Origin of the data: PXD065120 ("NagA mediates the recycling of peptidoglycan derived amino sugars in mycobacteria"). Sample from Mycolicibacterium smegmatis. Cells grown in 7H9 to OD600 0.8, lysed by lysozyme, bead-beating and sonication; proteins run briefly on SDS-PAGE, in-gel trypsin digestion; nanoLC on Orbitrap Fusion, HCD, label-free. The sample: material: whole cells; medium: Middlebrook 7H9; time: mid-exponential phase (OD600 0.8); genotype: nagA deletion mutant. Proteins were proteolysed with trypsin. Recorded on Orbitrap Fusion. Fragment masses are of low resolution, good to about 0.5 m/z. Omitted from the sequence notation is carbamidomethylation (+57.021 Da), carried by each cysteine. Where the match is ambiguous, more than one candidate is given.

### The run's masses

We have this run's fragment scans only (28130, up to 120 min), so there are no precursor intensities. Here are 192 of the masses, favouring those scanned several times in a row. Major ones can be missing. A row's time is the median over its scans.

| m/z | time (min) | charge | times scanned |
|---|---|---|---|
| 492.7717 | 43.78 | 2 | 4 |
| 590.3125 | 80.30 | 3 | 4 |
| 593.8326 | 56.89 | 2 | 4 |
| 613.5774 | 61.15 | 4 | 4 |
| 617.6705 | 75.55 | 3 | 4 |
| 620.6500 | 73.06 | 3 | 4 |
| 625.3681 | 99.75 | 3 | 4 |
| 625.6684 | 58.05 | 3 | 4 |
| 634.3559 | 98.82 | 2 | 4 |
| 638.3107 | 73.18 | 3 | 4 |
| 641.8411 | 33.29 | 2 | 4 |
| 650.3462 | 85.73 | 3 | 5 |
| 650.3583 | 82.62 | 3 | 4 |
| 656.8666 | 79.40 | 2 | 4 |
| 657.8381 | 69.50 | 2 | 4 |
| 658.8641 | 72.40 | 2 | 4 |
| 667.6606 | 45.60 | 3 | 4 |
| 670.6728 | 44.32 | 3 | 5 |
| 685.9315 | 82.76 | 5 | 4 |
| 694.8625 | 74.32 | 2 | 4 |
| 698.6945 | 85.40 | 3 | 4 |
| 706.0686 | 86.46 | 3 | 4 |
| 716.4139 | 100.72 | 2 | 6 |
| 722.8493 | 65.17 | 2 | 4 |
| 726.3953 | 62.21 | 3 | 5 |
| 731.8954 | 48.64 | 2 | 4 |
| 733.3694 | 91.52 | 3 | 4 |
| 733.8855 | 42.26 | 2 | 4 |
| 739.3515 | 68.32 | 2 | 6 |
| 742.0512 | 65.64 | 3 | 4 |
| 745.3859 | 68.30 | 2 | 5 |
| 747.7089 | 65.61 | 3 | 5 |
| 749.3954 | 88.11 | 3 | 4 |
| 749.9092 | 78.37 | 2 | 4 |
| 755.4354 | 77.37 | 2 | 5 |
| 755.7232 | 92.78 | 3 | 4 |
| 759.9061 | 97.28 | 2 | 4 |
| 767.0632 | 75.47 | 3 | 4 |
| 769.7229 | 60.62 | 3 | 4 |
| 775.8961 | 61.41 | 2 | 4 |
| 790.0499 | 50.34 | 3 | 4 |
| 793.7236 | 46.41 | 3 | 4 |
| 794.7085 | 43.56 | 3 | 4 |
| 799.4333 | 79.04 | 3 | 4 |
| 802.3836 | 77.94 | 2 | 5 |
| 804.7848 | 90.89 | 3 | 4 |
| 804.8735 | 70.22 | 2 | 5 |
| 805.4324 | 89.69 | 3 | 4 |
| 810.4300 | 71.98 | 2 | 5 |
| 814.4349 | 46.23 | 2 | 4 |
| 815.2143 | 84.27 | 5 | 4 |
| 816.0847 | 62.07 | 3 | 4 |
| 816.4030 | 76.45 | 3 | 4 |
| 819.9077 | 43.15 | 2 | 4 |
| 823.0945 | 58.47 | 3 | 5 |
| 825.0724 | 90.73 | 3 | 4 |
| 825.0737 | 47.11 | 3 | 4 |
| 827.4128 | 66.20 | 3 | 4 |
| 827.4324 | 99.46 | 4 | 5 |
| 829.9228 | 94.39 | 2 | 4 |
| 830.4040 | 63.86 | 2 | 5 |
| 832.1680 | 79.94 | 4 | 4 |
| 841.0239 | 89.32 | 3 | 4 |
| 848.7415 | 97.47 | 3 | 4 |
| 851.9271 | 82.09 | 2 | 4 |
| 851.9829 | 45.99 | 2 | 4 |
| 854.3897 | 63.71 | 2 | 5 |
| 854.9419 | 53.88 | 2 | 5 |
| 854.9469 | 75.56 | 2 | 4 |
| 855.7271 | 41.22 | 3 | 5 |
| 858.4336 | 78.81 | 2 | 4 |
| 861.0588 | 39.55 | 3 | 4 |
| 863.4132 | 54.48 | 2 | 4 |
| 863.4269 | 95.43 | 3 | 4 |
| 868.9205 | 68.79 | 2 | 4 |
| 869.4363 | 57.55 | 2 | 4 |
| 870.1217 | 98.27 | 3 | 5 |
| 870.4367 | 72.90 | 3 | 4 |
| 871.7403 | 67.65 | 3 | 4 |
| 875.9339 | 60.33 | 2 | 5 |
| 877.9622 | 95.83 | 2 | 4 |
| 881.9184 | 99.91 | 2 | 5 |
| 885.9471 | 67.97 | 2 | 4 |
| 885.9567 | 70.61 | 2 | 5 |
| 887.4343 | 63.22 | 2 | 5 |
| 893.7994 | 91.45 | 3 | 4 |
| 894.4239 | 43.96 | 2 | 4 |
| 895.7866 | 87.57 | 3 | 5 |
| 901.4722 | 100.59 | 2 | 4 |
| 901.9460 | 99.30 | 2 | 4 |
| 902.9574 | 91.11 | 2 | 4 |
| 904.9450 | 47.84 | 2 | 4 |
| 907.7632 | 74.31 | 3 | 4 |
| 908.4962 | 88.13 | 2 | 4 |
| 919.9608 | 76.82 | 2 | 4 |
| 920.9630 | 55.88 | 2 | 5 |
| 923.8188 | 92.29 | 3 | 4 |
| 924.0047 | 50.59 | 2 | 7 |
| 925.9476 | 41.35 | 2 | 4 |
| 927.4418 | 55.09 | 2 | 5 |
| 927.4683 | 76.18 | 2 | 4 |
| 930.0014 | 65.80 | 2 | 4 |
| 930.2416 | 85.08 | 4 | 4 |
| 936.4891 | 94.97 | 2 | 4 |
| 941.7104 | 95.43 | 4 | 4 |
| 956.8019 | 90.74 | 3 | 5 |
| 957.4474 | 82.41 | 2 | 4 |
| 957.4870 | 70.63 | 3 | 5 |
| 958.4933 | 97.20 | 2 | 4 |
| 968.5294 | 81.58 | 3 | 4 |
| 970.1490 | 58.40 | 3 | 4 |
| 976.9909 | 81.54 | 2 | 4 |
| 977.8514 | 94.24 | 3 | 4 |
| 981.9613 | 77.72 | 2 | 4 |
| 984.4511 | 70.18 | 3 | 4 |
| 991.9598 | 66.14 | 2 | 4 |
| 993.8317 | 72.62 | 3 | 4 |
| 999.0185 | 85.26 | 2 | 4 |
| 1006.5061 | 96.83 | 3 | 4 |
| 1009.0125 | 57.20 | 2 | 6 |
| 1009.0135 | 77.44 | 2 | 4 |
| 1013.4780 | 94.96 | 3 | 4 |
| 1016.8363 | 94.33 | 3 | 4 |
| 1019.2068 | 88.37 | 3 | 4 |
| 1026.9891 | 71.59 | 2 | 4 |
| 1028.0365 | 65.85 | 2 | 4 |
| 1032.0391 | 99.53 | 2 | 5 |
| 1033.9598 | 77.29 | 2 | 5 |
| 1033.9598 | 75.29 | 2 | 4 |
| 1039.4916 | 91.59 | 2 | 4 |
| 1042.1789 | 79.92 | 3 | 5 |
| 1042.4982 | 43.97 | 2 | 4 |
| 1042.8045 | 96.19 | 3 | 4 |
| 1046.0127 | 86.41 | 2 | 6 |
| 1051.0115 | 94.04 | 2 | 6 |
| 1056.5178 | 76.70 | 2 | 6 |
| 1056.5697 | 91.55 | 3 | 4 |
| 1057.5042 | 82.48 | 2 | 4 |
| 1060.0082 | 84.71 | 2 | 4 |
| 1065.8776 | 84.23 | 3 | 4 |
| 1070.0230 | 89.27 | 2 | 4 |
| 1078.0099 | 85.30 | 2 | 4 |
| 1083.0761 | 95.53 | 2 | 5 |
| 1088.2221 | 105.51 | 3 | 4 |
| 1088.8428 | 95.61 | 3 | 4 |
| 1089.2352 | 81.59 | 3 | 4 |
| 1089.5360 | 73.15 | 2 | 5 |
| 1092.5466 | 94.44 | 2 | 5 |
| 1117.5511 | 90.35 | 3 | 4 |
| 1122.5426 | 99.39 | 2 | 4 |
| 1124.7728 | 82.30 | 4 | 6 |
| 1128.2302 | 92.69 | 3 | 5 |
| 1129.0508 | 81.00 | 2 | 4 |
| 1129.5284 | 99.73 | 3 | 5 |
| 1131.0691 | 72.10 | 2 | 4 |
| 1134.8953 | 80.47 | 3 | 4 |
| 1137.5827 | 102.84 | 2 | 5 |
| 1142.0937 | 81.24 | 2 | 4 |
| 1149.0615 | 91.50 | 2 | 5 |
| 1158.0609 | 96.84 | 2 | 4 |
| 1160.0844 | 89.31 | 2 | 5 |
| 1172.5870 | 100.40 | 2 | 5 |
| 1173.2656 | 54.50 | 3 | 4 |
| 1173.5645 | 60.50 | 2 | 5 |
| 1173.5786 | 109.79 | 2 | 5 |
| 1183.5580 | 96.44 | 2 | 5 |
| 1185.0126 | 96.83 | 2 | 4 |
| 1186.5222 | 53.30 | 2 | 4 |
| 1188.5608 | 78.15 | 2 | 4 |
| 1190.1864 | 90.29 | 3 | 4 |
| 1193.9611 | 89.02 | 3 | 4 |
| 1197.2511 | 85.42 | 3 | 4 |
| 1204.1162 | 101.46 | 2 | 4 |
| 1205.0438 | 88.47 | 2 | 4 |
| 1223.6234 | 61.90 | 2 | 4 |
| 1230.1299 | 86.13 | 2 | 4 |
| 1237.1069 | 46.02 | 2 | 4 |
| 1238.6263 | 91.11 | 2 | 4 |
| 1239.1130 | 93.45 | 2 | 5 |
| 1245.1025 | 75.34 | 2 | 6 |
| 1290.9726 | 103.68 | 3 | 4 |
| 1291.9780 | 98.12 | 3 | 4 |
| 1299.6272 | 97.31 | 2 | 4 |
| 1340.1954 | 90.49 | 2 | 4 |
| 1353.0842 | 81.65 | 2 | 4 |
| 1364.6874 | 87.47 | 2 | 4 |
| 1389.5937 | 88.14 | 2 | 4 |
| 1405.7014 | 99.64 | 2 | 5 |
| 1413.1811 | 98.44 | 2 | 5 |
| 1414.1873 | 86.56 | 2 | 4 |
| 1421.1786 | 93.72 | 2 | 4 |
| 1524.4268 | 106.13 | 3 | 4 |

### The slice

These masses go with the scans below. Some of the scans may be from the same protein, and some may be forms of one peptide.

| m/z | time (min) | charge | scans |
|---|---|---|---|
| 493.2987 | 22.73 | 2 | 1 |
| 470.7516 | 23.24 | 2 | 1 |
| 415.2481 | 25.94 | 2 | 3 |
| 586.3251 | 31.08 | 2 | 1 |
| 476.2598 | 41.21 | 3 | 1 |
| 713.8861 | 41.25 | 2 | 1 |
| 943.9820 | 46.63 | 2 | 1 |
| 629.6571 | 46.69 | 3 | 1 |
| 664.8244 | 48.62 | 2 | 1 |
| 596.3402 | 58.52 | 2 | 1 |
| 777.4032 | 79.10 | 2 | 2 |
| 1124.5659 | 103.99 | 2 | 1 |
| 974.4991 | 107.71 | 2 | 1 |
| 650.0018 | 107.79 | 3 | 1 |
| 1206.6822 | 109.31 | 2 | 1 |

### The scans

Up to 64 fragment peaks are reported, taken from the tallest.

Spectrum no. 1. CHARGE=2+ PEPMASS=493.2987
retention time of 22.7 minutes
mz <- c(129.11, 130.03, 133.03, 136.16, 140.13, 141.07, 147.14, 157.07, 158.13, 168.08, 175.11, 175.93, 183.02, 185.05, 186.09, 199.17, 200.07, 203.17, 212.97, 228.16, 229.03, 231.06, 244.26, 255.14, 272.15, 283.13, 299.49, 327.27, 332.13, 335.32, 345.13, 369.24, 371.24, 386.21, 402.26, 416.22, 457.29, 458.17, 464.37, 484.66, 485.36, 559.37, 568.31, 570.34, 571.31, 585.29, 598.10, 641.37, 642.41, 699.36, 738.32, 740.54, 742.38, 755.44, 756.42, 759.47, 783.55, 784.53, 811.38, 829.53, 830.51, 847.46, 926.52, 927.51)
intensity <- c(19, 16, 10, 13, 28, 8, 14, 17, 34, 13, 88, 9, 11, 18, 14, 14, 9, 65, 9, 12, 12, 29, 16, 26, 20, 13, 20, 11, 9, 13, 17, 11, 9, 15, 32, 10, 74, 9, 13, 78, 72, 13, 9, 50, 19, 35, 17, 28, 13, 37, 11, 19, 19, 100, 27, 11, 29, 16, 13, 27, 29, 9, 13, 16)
Fragment assignments:
ion	m/z
y1 +R	175.11
y8	742.38
y9 +S	829.53
b2 +RS	244.26
b4 +AA	386.21
b5 +V	485.36
b8 +LAA	740.54
y1-NH3	158.13
y2-H2O	228.16
b4-NH3	369.24
a1	129.11
precursor-H2O(2+)	484.66
Assignment: RSAAVLAAAR
Estimated confidence: 0.99
Lower-ranked matches: none in contention
Source protein: Aminotransferase/cysteine desulfurase (MSMEI_6196, I7GAN2)

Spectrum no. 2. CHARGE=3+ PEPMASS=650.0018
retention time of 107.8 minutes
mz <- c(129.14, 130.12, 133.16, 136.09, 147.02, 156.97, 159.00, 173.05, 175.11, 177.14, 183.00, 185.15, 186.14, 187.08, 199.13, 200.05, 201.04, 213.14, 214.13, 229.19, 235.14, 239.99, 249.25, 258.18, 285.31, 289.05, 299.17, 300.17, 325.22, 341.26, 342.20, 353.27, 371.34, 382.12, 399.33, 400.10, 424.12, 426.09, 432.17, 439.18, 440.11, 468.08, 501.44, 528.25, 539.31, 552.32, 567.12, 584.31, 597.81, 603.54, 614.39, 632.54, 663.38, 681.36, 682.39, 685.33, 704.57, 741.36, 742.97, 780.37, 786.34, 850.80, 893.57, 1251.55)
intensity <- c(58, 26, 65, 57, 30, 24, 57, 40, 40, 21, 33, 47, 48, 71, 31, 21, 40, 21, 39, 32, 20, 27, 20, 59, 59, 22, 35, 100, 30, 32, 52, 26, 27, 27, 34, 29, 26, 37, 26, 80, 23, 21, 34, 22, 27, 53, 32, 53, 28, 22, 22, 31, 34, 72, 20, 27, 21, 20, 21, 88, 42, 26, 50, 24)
Fragment assignments:
ion	m/z
y1 +K	147.02
y3 +YE	439.18
y4 +L	552.32
y5 +E	681.36
y5(2+)	341.26
y6 +V	780.37
y7 +L	893.57
y10 +DDQ	1251.55
b2 +DA	187.08
b3 +L	300.17
b4 +V	399.33
b6 +NA	584.31
b10(2+)	528.25
y1-H2O	129.14
a2	159.00
Y immonium	136.09
y3 M+1	440.11
y5 M+1	682.39
Assignment: DALVNAIDDQLVELYEK
Estimated confidence: 0.99
Lower-ranked matches: none in contention
Source protein: Uncharacterized protein (MSMEG_4306, A0R095)

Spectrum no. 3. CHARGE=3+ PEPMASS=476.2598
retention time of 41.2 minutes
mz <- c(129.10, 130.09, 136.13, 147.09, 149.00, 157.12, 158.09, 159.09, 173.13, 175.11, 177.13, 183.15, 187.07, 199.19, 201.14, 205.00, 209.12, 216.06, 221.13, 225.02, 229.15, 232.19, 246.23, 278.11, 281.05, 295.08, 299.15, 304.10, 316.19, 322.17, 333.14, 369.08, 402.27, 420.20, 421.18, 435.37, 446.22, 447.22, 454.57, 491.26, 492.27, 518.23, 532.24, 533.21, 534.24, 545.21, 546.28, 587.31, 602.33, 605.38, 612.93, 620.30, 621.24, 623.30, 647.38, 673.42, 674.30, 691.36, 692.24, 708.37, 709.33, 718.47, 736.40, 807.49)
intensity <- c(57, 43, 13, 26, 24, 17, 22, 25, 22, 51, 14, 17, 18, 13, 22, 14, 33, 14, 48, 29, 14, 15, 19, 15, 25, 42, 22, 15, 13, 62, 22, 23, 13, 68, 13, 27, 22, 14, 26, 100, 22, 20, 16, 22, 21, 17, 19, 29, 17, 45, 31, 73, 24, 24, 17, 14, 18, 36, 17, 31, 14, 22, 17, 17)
Fragment assignments:
ion	m/z
y1 +R	175.11
y3 +SA	333.14
y4 +S	420.20
y5 +A	491.26
y6 +E	620.30
y7 +A	691.36
y9(2+) +SL	446.22
b2 +AH	209.12
b3 +L	322.17
b6 +LTS	623.30
b7 +L	736.40
b8 +A	807.49
y1-H2O	157.12
y1-NH3	158.09
y2-NH3	229.15
y3-NH3	316.19
y6-H2O	602.33
b6-H2O	605.38
b7-H2O	718.47
y2 or y5(2+)	246.23
y4 M+1	421.18
y5 M+1	492.27
y6 M+1	621.24
y7 M+1	692.24
Assignment: AHLLTSLAEASSAR
Estimated confidence: 0.99
Lower-ranked matches: none in contention
Source protein: Aminotransferase/cysteine desulfurase (MSMEI_6196, I7GAN2)

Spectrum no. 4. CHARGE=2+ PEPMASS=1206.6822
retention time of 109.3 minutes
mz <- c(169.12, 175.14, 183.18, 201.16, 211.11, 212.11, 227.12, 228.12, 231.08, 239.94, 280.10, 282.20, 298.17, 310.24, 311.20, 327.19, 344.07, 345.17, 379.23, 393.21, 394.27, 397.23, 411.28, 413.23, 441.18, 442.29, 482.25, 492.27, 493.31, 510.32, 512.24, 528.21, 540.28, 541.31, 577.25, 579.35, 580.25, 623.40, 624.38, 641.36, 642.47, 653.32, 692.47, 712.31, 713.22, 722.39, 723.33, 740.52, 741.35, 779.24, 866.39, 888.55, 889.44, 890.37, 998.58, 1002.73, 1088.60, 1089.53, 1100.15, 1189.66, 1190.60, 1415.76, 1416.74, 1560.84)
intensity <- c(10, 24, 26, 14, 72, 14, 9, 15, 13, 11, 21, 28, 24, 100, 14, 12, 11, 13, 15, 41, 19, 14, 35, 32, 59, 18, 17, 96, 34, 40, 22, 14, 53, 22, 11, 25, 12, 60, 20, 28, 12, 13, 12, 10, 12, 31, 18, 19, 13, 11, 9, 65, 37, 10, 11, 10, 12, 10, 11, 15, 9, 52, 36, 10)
Fragment assignments:
ion	m/z
y1 +R	175.14
y3 +AV	345.17
y4 +F	492.27
y5 +S	579.35
y6 +L	692.47
y8 +PV	888.55
y10 +SI	1088.60
y11 +T	1189.66
y13 +PE	1415.76
b2 +SL	201.16
b3 +P	298.17
b4 +L	411.28
b5 +V	510.32
b6 +M	641.36
b7 +V	740.52
y3-H2O	327.19
b2-H2O	183.18
b3-H2O	280.10
b4-H2O	393.21
b6-H2O	623.40
b7-H2O	722.39
a5	482.25
y4 M+1	493.31
y5 M+1	580.25
b6-H2O M+1	624.38
b6 M+1	642.47
b7-H2O M+1	723.33
y8 M+1	889.44
y10 M+1	1089.53
y11 M+1	1190.60
y13 M+1	1416.74
Assignment: SLPLVMVIGSPETSIPVLSFAVR
Estimated confidence: 0.99
Lower-ranked matches: none in contention
Source protein: Aminotransferase/cysteine desulfurase (MSMEI_6196, I7GAN2)

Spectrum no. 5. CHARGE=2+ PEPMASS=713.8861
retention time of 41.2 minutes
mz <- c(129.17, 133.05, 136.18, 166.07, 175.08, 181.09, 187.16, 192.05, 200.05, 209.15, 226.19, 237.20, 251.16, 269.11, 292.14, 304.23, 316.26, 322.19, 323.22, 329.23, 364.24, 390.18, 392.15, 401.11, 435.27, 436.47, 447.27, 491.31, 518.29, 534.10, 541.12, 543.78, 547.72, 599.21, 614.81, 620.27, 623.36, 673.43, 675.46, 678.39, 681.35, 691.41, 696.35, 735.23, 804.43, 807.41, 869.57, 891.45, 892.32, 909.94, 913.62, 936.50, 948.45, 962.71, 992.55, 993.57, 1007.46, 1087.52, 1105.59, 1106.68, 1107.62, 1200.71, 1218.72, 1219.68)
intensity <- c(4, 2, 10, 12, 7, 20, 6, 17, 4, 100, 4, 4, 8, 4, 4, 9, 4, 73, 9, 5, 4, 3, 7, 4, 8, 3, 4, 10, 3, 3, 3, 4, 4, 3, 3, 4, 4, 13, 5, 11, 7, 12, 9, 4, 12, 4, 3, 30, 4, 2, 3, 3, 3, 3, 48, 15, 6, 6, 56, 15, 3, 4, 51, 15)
Same neutral mass as scan 3, in a different charge state and at about the same time. Recurring here: scan 3's b2, b3, b6, b8, y1, y5, y6 and y7.
Fragment assignments:
ion	m/z
y1 +R	175.08
y5	491.31
y6 +E	620.27
y7 +A	691.41
y8 +L	804.43
y9 +S	891.45
y10 +T	992.55
y11 +L	1105.59
y12 +L	1218.72
y13(2+) +H	678.39
b2 +AH	209.15
b3 +L	322.19
b4 +L	435.27
b6 +TS	623.36
b8 +LA	807.41
b9 +E	936.50
b10 +A	1007.46
y3-NH3	316.26
y11-H2O	1087.52
y12-H2O	1200.71
b2-NH3	192.05
b3-H2O	304.23
b5-H2O	518.29
a2	181.09
b4 M+1	436.47
y9 M+1	892.32
y10 M+1	993.57
y11 M+1	1106.68
y12 M+1	1219.68
Assignment: AHLLTSLAEASSAR
Estimated confidence: 0.99
Lower-ranked matches: none in contention
Source protein: Aminotransferase/cysteine desulfurase (MSMEI_6196, I7GAN2)

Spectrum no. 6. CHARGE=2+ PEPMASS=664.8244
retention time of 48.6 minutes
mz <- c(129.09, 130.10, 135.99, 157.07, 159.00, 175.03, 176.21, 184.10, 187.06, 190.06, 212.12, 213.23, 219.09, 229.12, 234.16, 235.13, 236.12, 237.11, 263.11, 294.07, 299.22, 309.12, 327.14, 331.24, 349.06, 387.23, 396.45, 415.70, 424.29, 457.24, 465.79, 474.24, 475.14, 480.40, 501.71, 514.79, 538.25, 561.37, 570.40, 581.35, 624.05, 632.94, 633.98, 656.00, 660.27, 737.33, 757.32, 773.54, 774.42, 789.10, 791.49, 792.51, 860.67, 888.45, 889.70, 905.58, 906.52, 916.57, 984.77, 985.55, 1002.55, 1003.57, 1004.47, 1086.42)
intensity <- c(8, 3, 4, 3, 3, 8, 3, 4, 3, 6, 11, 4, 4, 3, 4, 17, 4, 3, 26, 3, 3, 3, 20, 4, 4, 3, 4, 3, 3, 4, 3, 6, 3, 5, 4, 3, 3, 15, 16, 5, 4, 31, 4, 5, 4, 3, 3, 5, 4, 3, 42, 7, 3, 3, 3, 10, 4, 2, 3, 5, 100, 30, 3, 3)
Fragment assignments:
ion	m/z
y1 +R	175.03
y4 +FSA	480.40
y5 +T	581.35
y7 +PL	791.49
y8 +N	905.58
y9 +P	1002.55
y10(2+) +H	570.40
b1 +[Acetyl]-M[Oxidation]	190.06
b2 +H	327.14
b3 +P	424.29
b4 +N	538.25
y2-NH3	229.12
y7-H2O	773.54
y8-NH3	888.45
y9-NH3	985.55
y10-H2O(2+)	561.37
b2-H2O	309.12
a2	299.22
y7 M+1	792.51
y8 M+1	906.52
y9 M+1	1003.57
Assignment: [Acetyl]-M[Oxidation]HPNPLTFSAR
Estimated confidence: 0.99
Lower-ranked matches: none in contention
Source protein: Aminopyrimidine aminohydrolase (MSMEG_3478, A0QXZ4)

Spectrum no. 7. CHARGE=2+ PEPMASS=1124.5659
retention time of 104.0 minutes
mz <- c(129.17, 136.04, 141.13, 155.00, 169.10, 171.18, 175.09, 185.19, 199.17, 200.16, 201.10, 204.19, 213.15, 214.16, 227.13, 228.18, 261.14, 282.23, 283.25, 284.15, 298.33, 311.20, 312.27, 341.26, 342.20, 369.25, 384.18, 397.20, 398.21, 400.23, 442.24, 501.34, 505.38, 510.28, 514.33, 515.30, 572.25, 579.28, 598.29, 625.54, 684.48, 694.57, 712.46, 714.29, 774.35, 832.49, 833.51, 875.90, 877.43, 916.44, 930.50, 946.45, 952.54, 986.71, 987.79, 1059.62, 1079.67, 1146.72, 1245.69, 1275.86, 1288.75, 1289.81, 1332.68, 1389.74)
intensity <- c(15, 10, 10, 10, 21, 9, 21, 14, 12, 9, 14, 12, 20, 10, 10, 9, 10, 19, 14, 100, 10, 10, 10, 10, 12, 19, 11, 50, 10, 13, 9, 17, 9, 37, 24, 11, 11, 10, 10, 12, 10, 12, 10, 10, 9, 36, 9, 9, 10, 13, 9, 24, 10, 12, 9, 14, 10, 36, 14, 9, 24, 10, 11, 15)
Fragment assignments:
ion	m/z
y1 +R	175.09
y4 +GPA	400.23
y5 +T	501.34
y6 +A	572.25
y8 +PY	832.49
y9 +N	946.45
y10 +L	1059.62
y11 +S	1146.72
y12 +V	1245.69
y13 +S	1332.68
y14 +G	1389.74
b2 +DP	213.15
b3 +A	284.15
b4 +L	397.20
b5 +I	510.28
b7 +DS	712.46
b9 +FG	916.44
a2	185.19
a4	369.25
a7	684.48
Y immonium	136.04
b4 M+1	398.21
y8 M+1	833.51
Assignment: DPALIDSFGSVSLNPYATGPAR
Estimated confidence: 0.99
Lower-ranked matches: none in contention
Source protein: Aminotransferase/cysteine desulfurase (MSMEI_6196, I7GAN2)

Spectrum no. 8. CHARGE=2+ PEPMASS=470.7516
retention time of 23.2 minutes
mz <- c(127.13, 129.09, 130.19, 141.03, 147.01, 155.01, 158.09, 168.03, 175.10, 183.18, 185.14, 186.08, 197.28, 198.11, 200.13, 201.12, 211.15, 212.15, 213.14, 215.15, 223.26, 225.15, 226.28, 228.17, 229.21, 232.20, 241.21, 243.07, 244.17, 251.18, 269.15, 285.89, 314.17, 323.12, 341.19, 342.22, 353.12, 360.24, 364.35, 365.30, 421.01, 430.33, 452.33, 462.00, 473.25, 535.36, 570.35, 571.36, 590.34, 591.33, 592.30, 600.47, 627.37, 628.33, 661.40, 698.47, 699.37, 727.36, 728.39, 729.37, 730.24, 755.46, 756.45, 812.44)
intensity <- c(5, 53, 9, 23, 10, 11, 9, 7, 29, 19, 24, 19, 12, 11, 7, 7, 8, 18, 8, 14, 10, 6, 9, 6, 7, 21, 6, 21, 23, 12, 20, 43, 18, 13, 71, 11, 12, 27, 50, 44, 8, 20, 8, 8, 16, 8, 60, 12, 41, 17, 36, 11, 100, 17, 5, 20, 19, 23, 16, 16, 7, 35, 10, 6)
Fragment assignments:
ion	m/z
y1 +R	175.10
y2 +G	232.20
y3 +Q	360.24
y4 +L	473.25
y5 +P	570.35
y5(2+)	285.89
y6 +G	627.37
y7 +A	698.47
y8 +G	755.46
b3 +GGA	186.08
b4 +G	243.07
b5 +A	314.17
b3-H2O	168.03
b4-H2O	225.15
b6-H2O	353.12
a3 or y1-NH3	158.09
a4 or y2-NH3	215.15
precursor-H2O(2+)	462.00
y5 M+1	571.36
y6 M+1	628.33
y8 M+1	756.45
Assignment: GGAGAGPLQGR
Estimated confidence: 0.99
Lower-ranked matches: none in contention
Source protein: Uncharacterized protein (MSMEG_4306, A0R095)

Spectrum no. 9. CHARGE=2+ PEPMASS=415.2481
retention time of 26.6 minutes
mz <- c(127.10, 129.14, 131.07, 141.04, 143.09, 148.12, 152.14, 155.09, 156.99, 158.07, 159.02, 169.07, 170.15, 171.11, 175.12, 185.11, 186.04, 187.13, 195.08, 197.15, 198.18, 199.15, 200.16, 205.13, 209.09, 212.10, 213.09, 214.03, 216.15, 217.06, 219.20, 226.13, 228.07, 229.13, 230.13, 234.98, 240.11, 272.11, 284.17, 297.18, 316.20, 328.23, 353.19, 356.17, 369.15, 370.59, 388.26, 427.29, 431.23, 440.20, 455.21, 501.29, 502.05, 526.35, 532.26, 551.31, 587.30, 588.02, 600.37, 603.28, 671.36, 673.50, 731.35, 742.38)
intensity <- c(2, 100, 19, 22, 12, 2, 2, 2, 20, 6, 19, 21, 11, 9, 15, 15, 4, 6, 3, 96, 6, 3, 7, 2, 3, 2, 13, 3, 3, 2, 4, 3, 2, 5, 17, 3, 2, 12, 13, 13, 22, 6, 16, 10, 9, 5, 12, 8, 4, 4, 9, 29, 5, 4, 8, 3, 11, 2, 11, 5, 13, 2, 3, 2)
Fragment assignments:
ion	m/z
y1 +R	175.12
y4 +AAA	388.26
y5 +L	501.29
y6 +V	600.37
y7 +A	671.36
b2 +SA	159.02
b3 +A	230.13
y2-H2O	228.07
y2-NH3	229.13
b2-H2O	141.04
b3-H2O	212.10
a2	131.07
Assignment: SAAVLAAAR
Estimated confidence: 0.99
Lower-ranked matches: none in contention
Source protein: Aminotransferase/cysteine desulfurase (MSMEI_6196, I7GAN2)

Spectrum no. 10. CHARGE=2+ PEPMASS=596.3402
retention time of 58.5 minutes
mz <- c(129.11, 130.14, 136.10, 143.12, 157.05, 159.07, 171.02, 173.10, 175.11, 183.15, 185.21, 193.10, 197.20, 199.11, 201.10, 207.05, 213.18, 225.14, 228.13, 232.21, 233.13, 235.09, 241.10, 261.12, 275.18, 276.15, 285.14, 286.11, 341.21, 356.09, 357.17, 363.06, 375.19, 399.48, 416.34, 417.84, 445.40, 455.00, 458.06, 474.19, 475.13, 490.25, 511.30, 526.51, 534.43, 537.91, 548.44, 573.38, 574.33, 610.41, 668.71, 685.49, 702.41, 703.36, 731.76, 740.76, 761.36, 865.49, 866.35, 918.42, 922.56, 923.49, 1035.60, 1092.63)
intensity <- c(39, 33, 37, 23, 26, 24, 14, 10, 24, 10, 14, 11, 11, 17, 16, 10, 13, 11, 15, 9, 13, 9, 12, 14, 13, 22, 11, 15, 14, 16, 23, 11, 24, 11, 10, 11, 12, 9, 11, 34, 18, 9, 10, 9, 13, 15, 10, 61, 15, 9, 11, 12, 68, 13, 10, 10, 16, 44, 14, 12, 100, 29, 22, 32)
Fragment assignments:
ion	m/z
y1 +R	175.11
y2 +T	276.15
y3 +V	375.19
y4 +V	474.19
y5 +V	573.38
y6 +E	702.41
y7 +Y	865.49
y8 +G	922.56
y9 +L	1035.60
y10 +G	1092.63
b2 +VG	157.05
b5 +LGY	490.25
a2	129.11
Y immonium	136.10
y5 M+1	574.33
y6 M+1	703.36
y7 M+1	866.35
y8 M+1	923.49
Assignment: VGLGYEVVVTR
Estimated confidence: 0.99
Lower-ranked matches: none in contention
Source protein: Aminotransferase/cysteine desulfurase (MSMEI_6196, I7GAN2)

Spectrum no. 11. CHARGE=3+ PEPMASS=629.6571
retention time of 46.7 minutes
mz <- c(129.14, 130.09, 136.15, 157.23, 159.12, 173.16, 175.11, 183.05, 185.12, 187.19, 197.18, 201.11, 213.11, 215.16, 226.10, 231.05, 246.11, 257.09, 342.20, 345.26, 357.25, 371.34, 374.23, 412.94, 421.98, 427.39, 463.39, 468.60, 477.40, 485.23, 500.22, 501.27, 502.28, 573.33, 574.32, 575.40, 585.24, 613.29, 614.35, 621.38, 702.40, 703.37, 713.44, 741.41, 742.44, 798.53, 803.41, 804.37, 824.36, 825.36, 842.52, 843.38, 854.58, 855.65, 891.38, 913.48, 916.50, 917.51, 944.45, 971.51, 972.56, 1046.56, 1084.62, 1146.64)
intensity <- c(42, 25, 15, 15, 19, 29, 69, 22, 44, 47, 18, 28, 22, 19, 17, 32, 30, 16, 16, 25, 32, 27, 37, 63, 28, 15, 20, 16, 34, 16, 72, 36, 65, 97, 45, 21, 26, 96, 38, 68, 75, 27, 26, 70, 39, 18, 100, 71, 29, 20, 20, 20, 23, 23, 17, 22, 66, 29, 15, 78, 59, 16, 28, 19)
Fragment assignments:
ion	m/z
y1 +R	175.11
y2 +A	246.11
y3 +Q	374.23
y4 +Q	502.28
y5 +A	573.33
y6 +E	702.40
y7 +T	803.41
y8 +L	916.50
y10 +TE	1146.64
b4	500.22
b5 +L	613.29
b6 +Q	741.41
b7 +T	842.52
b7(2+)	421.98
b8 +E	971.51
b9 +L	1084.62
y4-NH3	485.23
b7-H2O	824.36
b8-H2O(2+)	477.40
a1	129.14
a6	713.44
b6(2+) or b3	371.34
y5 M+1	574.32
b5 M+1	614.35
y6 M+1	703.37
b6 M+1	742.44
y8 M+1	917.51
b8 M+1	972.56
Assignment: RVDELQTELTEAQQAR
Estimated confidence: 0.99
Lower-ranked matches: none in contention
Source protein: Uncharacterized protein (MSMEG_4306, A0R095)

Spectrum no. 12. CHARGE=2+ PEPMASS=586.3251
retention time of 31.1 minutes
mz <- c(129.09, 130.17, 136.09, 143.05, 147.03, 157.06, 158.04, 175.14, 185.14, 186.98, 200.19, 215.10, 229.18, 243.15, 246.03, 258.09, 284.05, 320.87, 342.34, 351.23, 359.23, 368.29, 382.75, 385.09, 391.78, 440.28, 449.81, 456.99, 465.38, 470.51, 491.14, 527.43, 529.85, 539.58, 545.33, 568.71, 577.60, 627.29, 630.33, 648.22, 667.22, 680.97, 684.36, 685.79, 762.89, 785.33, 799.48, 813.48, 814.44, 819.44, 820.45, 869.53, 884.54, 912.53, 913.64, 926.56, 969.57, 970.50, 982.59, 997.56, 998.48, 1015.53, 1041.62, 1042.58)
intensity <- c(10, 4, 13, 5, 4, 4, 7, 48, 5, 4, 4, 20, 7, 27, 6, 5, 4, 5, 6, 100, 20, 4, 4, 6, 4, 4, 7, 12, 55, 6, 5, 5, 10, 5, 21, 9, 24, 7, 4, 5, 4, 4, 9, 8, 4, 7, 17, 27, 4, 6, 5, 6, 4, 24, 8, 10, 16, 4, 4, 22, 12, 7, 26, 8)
Fragment assignments:
ion	m/z
y1 +R	175.14
y2 +A	246.03
y3 +I	359.23
y5 +GE	545.33
y6(2+) +R	351.23
y8(2+) +ID	465.38
y9(2+) +E	529.85
b2 +IE	243.15
b5 +IDR	627.29
b6 +G	684.36
b7 +E	813.48
b8 +I	926.56
b9 +A	997.56
y1-H2O	157.06
y1-NH3	158.04
y2-NH3	229.18
y7-NH3	799.48
y8-NH3	912.53
y9-NH3	1041.62
a2	215.10
a9	969.57
precursor-H2O(2+)	577.60
b7 M+1	814.44
y8-NH3 M+1	913.64
b9 M+1	998.48
y9-NH3 M+1	1042.58
Assignment: IEIDRGEIAR
Estimated confidence: 0.99
Lower-ranked matches: none in contention
Source protein: Uncharacterized protein (MSMEG_4306, A0R095)

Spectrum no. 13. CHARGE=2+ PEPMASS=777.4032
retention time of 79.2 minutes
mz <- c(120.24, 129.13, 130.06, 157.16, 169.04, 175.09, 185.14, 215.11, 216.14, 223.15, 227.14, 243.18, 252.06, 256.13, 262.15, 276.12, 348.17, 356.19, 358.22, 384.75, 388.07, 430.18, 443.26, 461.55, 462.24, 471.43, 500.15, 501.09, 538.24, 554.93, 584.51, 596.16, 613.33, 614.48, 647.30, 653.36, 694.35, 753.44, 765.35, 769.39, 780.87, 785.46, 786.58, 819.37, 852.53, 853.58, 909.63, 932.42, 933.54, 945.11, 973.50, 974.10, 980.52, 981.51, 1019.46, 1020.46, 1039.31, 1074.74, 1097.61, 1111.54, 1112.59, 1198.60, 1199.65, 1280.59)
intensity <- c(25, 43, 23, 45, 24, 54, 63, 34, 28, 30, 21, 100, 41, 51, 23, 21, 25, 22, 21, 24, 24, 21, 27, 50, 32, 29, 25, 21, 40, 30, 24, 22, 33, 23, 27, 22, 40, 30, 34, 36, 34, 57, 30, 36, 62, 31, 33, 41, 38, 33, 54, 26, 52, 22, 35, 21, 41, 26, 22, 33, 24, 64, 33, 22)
Fragment assignments:
ion	m/z
y1 +R	175.09
y2 +S	262.15
y4 +YL	538.24
y6 +GV	694.35
y7 +A	765.35
y8 +S	852.53
y9 +Q	980.52
y10 +M	1111.54
y11 +S	1198.60
b2 +LE	243.18
b3 +I	356.19
b4 +S	443.26
y1-H2O	157.16
y3-NH3	358.22
y12-H2O(2+)	647.30
a2	215.11
y8 M+1	853.58
y9 M+1	981.51
y10 M+1	1112.59
y11 M+1	1199.65
Assignment: LEISMQSAGVYLSR
Estimated confidence: 0.99
Lower-ranked matches: none in contention
Source protein: Aminotransferase/cysteine desulfurase (MSMEI_6196, I7GAN2)

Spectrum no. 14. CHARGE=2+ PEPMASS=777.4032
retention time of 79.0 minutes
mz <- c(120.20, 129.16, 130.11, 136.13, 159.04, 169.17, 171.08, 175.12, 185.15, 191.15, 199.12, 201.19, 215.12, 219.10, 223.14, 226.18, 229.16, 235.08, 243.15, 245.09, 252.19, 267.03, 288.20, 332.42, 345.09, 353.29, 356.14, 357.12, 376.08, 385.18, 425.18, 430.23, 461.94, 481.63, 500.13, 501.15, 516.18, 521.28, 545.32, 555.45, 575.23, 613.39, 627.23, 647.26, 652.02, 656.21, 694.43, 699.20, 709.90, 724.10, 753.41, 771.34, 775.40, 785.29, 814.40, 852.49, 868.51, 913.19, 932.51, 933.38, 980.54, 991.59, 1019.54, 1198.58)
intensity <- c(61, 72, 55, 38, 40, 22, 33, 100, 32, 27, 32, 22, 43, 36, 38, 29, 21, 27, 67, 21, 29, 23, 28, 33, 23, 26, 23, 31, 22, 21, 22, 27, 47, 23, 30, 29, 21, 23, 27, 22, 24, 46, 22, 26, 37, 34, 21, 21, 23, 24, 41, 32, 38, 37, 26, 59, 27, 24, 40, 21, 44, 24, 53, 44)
The same precursor as scan 13 and at about the same time. Shared peaks include that scan's b2, b3, y1, y6, y8, y9 and y11.
Fragment assignments:
ion	m/z
y1 +R	175.12
y6	694.43
y8 +SA	852.49
y9 +Q	980.54
y11 +SM	1198.58
b2 +LE	243.15
b3 +I	356.14
y2-NH3	245.09
y4-NH3	521.28
b4-H2O	425.18
b7-H2O	771.34
a2	215.12
Y immonium	136.13
Assignment: LEISMQSAGVYLSR
Estimated confidence: 0.90
Lower-ranked matches: none in contention
Source protein: Aminotransferase/cysteine desulfurase (MSMEI_6196, I7GAN2)

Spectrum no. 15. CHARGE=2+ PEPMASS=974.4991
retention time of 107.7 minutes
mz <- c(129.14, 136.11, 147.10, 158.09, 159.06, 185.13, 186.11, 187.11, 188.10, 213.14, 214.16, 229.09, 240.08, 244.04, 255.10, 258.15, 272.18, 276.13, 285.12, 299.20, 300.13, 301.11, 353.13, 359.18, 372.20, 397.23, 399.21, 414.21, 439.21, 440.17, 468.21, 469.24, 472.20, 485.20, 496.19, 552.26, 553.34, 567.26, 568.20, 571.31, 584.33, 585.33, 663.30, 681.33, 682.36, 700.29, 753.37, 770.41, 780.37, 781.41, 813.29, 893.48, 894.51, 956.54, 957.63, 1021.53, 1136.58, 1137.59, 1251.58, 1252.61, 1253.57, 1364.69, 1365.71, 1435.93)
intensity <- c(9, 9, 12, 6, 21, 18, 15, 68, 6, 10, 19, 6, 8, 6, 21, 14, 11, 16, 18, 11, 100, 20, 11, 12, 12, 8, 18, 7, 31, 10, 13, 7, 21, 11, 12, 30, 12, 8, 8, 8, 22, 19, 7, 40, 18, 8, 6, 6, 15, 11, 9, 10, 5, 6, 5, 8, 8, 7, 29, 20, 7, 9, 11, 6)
The same neutral mass as scan 2, at another charge and at about the same time. Recurring here: that scan's b6, y1, y3, y4, y5, y6, y7 and y10.
Fragment assignments:
ion	m/z
y1 +K	147.10
y2 +E	276.13
y3 +Y	439.21
y4 +L	552.26
y5 +E	681.33
y6 +V	780.37
y7 +L	893.48
y8 +Q	1021.53
y9 +D	1136.58
y10 +D	1251.58
y11 +I	1364.69
b2 +DA	187.11
b3 +L	300.13
b4 +V	399.21
b6 +NA	584.33
y1-H2O	129.14
y2-H2O	258.15
y5-H2O	663.30
b5-NH3	496.19
b6-NH3	567.26
a2	159.06
a3	272.18
a5	485.20
Y immonium	136.11
y3 M+1	440.17
y4 M+1	553.34
y5 M+1	682.36
y7 M+1	894.51
y9 M+1	1137.59
y10 M+1	1252.61
Assignment: DALVNAIDDQLVELYEK
Estimated confidence: 0.99
Lower-ranked matches: none in contention
Source protein: Uncharacterized protein (MSMEG_4306, A0R095)

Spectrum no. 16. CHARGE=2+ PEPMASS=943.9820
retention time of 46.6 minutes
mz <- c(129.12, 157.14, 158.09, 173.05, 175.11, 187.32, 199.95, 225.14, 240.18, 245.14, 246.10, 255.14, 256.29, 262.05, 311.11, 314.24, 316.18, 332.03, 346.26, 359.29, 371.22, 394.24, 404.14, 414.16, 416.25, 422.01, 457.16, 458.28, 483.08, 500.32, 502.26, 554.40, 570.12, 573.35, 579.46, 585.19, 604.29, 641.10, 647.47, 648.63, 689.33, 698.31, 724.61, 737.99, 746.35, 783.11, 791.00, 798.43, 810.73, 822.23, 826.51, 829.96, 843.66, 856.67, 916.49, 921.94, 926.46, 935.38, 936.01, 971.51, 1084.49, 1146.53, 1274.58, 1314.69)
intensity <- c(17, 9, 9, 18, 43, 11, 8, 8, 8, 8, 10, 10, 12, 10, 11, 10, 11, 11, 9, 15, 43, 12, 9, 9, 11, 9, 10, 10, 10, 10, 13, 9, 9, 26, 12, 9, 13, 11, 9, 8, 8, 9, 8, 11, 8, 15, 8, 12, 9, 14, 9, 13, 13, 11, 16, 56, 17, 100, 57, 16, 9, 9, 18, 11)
Same neutral mass as scan 11, in a different charge state and at about the same time. Shared peaks include that scan's b8, b9, y1, y2, y4, y5, y8 and y10.
Fragment assignments:
ion	m/z
y1 +R	175.11
y2 +A	246.10
y4 +QQ	502.26
y5 +A	573.35
y8 +LTE	916.49
y10 +TE	1146.53
y11 +Q	1274.58
b2 +RV	256.29
b3 +D	371.22
b4 +E	500.32
b8	971.51
b9 +L	1084.49
b11 +TE	1314.69
y1-H2O	157.14
y1-NH3	158.09
b6-NH3	724.61
a1	129.12
precursor-H2O(2+)	935.38
Assignment: RVDELQTELTEAQQAR
Estimated confidence: 0.99
Lower-ranked matches: none in contention
Source protein: Uncharacterized protein (MSMEG_4306, A0R095)

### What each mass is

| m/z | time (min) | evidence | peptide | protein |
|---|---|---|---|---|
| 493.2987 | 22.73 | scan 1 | RSAAVLAAAR | Aminotransferase/cysteine desulfurase (I7GAN2) |
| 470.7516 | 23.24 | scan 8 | GGAGAGPLQGR | Uncharacterized protein (A0R095) |
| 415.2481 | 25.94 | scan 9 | SAAVLAAAR | Aminotransferase/cysteine desulfurase (I7GAN2) |
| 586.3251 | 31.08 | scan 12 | IEIDRGEIAR | Uncharacterized protein (A0R095) |
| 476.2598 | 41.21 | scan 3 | AHLLTSLAEASSAR | Aminotransferase/cysteine desulfurase (I7GAN2) |
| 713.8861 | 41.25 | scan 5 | AHLLTSLAEASSAR | Aminotransferase/cysteine desulfurase (I7GAN2) |
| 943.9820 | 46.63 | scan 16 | RVDELQTELTEAQQAR | Uncharacterized protein (A0R095) |
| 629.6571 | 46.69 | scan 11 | RVDELQTELTEAQQAR | Uncharacterized protein (A0R095) |
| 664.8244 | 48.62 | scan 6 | [Acetyl]-M[Oxidation]HPNPLTFSAR | Aminopyrimidine aminohydrolase (A0QXZ4) |
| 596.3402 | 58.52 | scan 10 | VGLGYEVVVTR | Aminotransferase/cysteine desulfurase (I7GAN2) |
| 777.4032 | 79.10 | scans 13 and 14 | LEISMQSAGVYLSR | Aminotransferase/cysteine desulfurase (I7GAN2) |
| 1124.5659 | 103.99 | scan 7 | DPALIDSFGSVSLNPYATGPAR | Aminotransferase/cysteine desulfurase (I7GAN2) |
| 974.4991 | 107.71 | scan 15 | DALVNAIDDQLVELYEK | Uncharacterized protein (A0R095) |
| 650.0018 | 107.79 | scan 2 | DALVNAIDDQLVELYEK | Uncharacterized protein (A0R095) |
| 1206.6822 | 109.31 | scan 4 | SLPLVMVIGSPETSIPVLSFAVR | Aminotransferase/cysteine desulfurase (I7GAN2) |

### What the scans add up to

- Scans 1, 3, 4, 5, 7, 9, 10, 13 and 14: 7 peptides of Aminotransferase/cysteine desulfurase (MSMEI_6196, I7GAN2). These scans cover residues 58-67, 88-112, 232-253, 289-302 and 313-335 of its 398 residues.
- Scans 2, 8, 11, 12, 15 and 16: 4 peptides of Uncharacterized protein (MSMEG_4306, A0R095). These scans cover residues 137-152, 171-187, 192-202 and 209-218 of its 242 residues.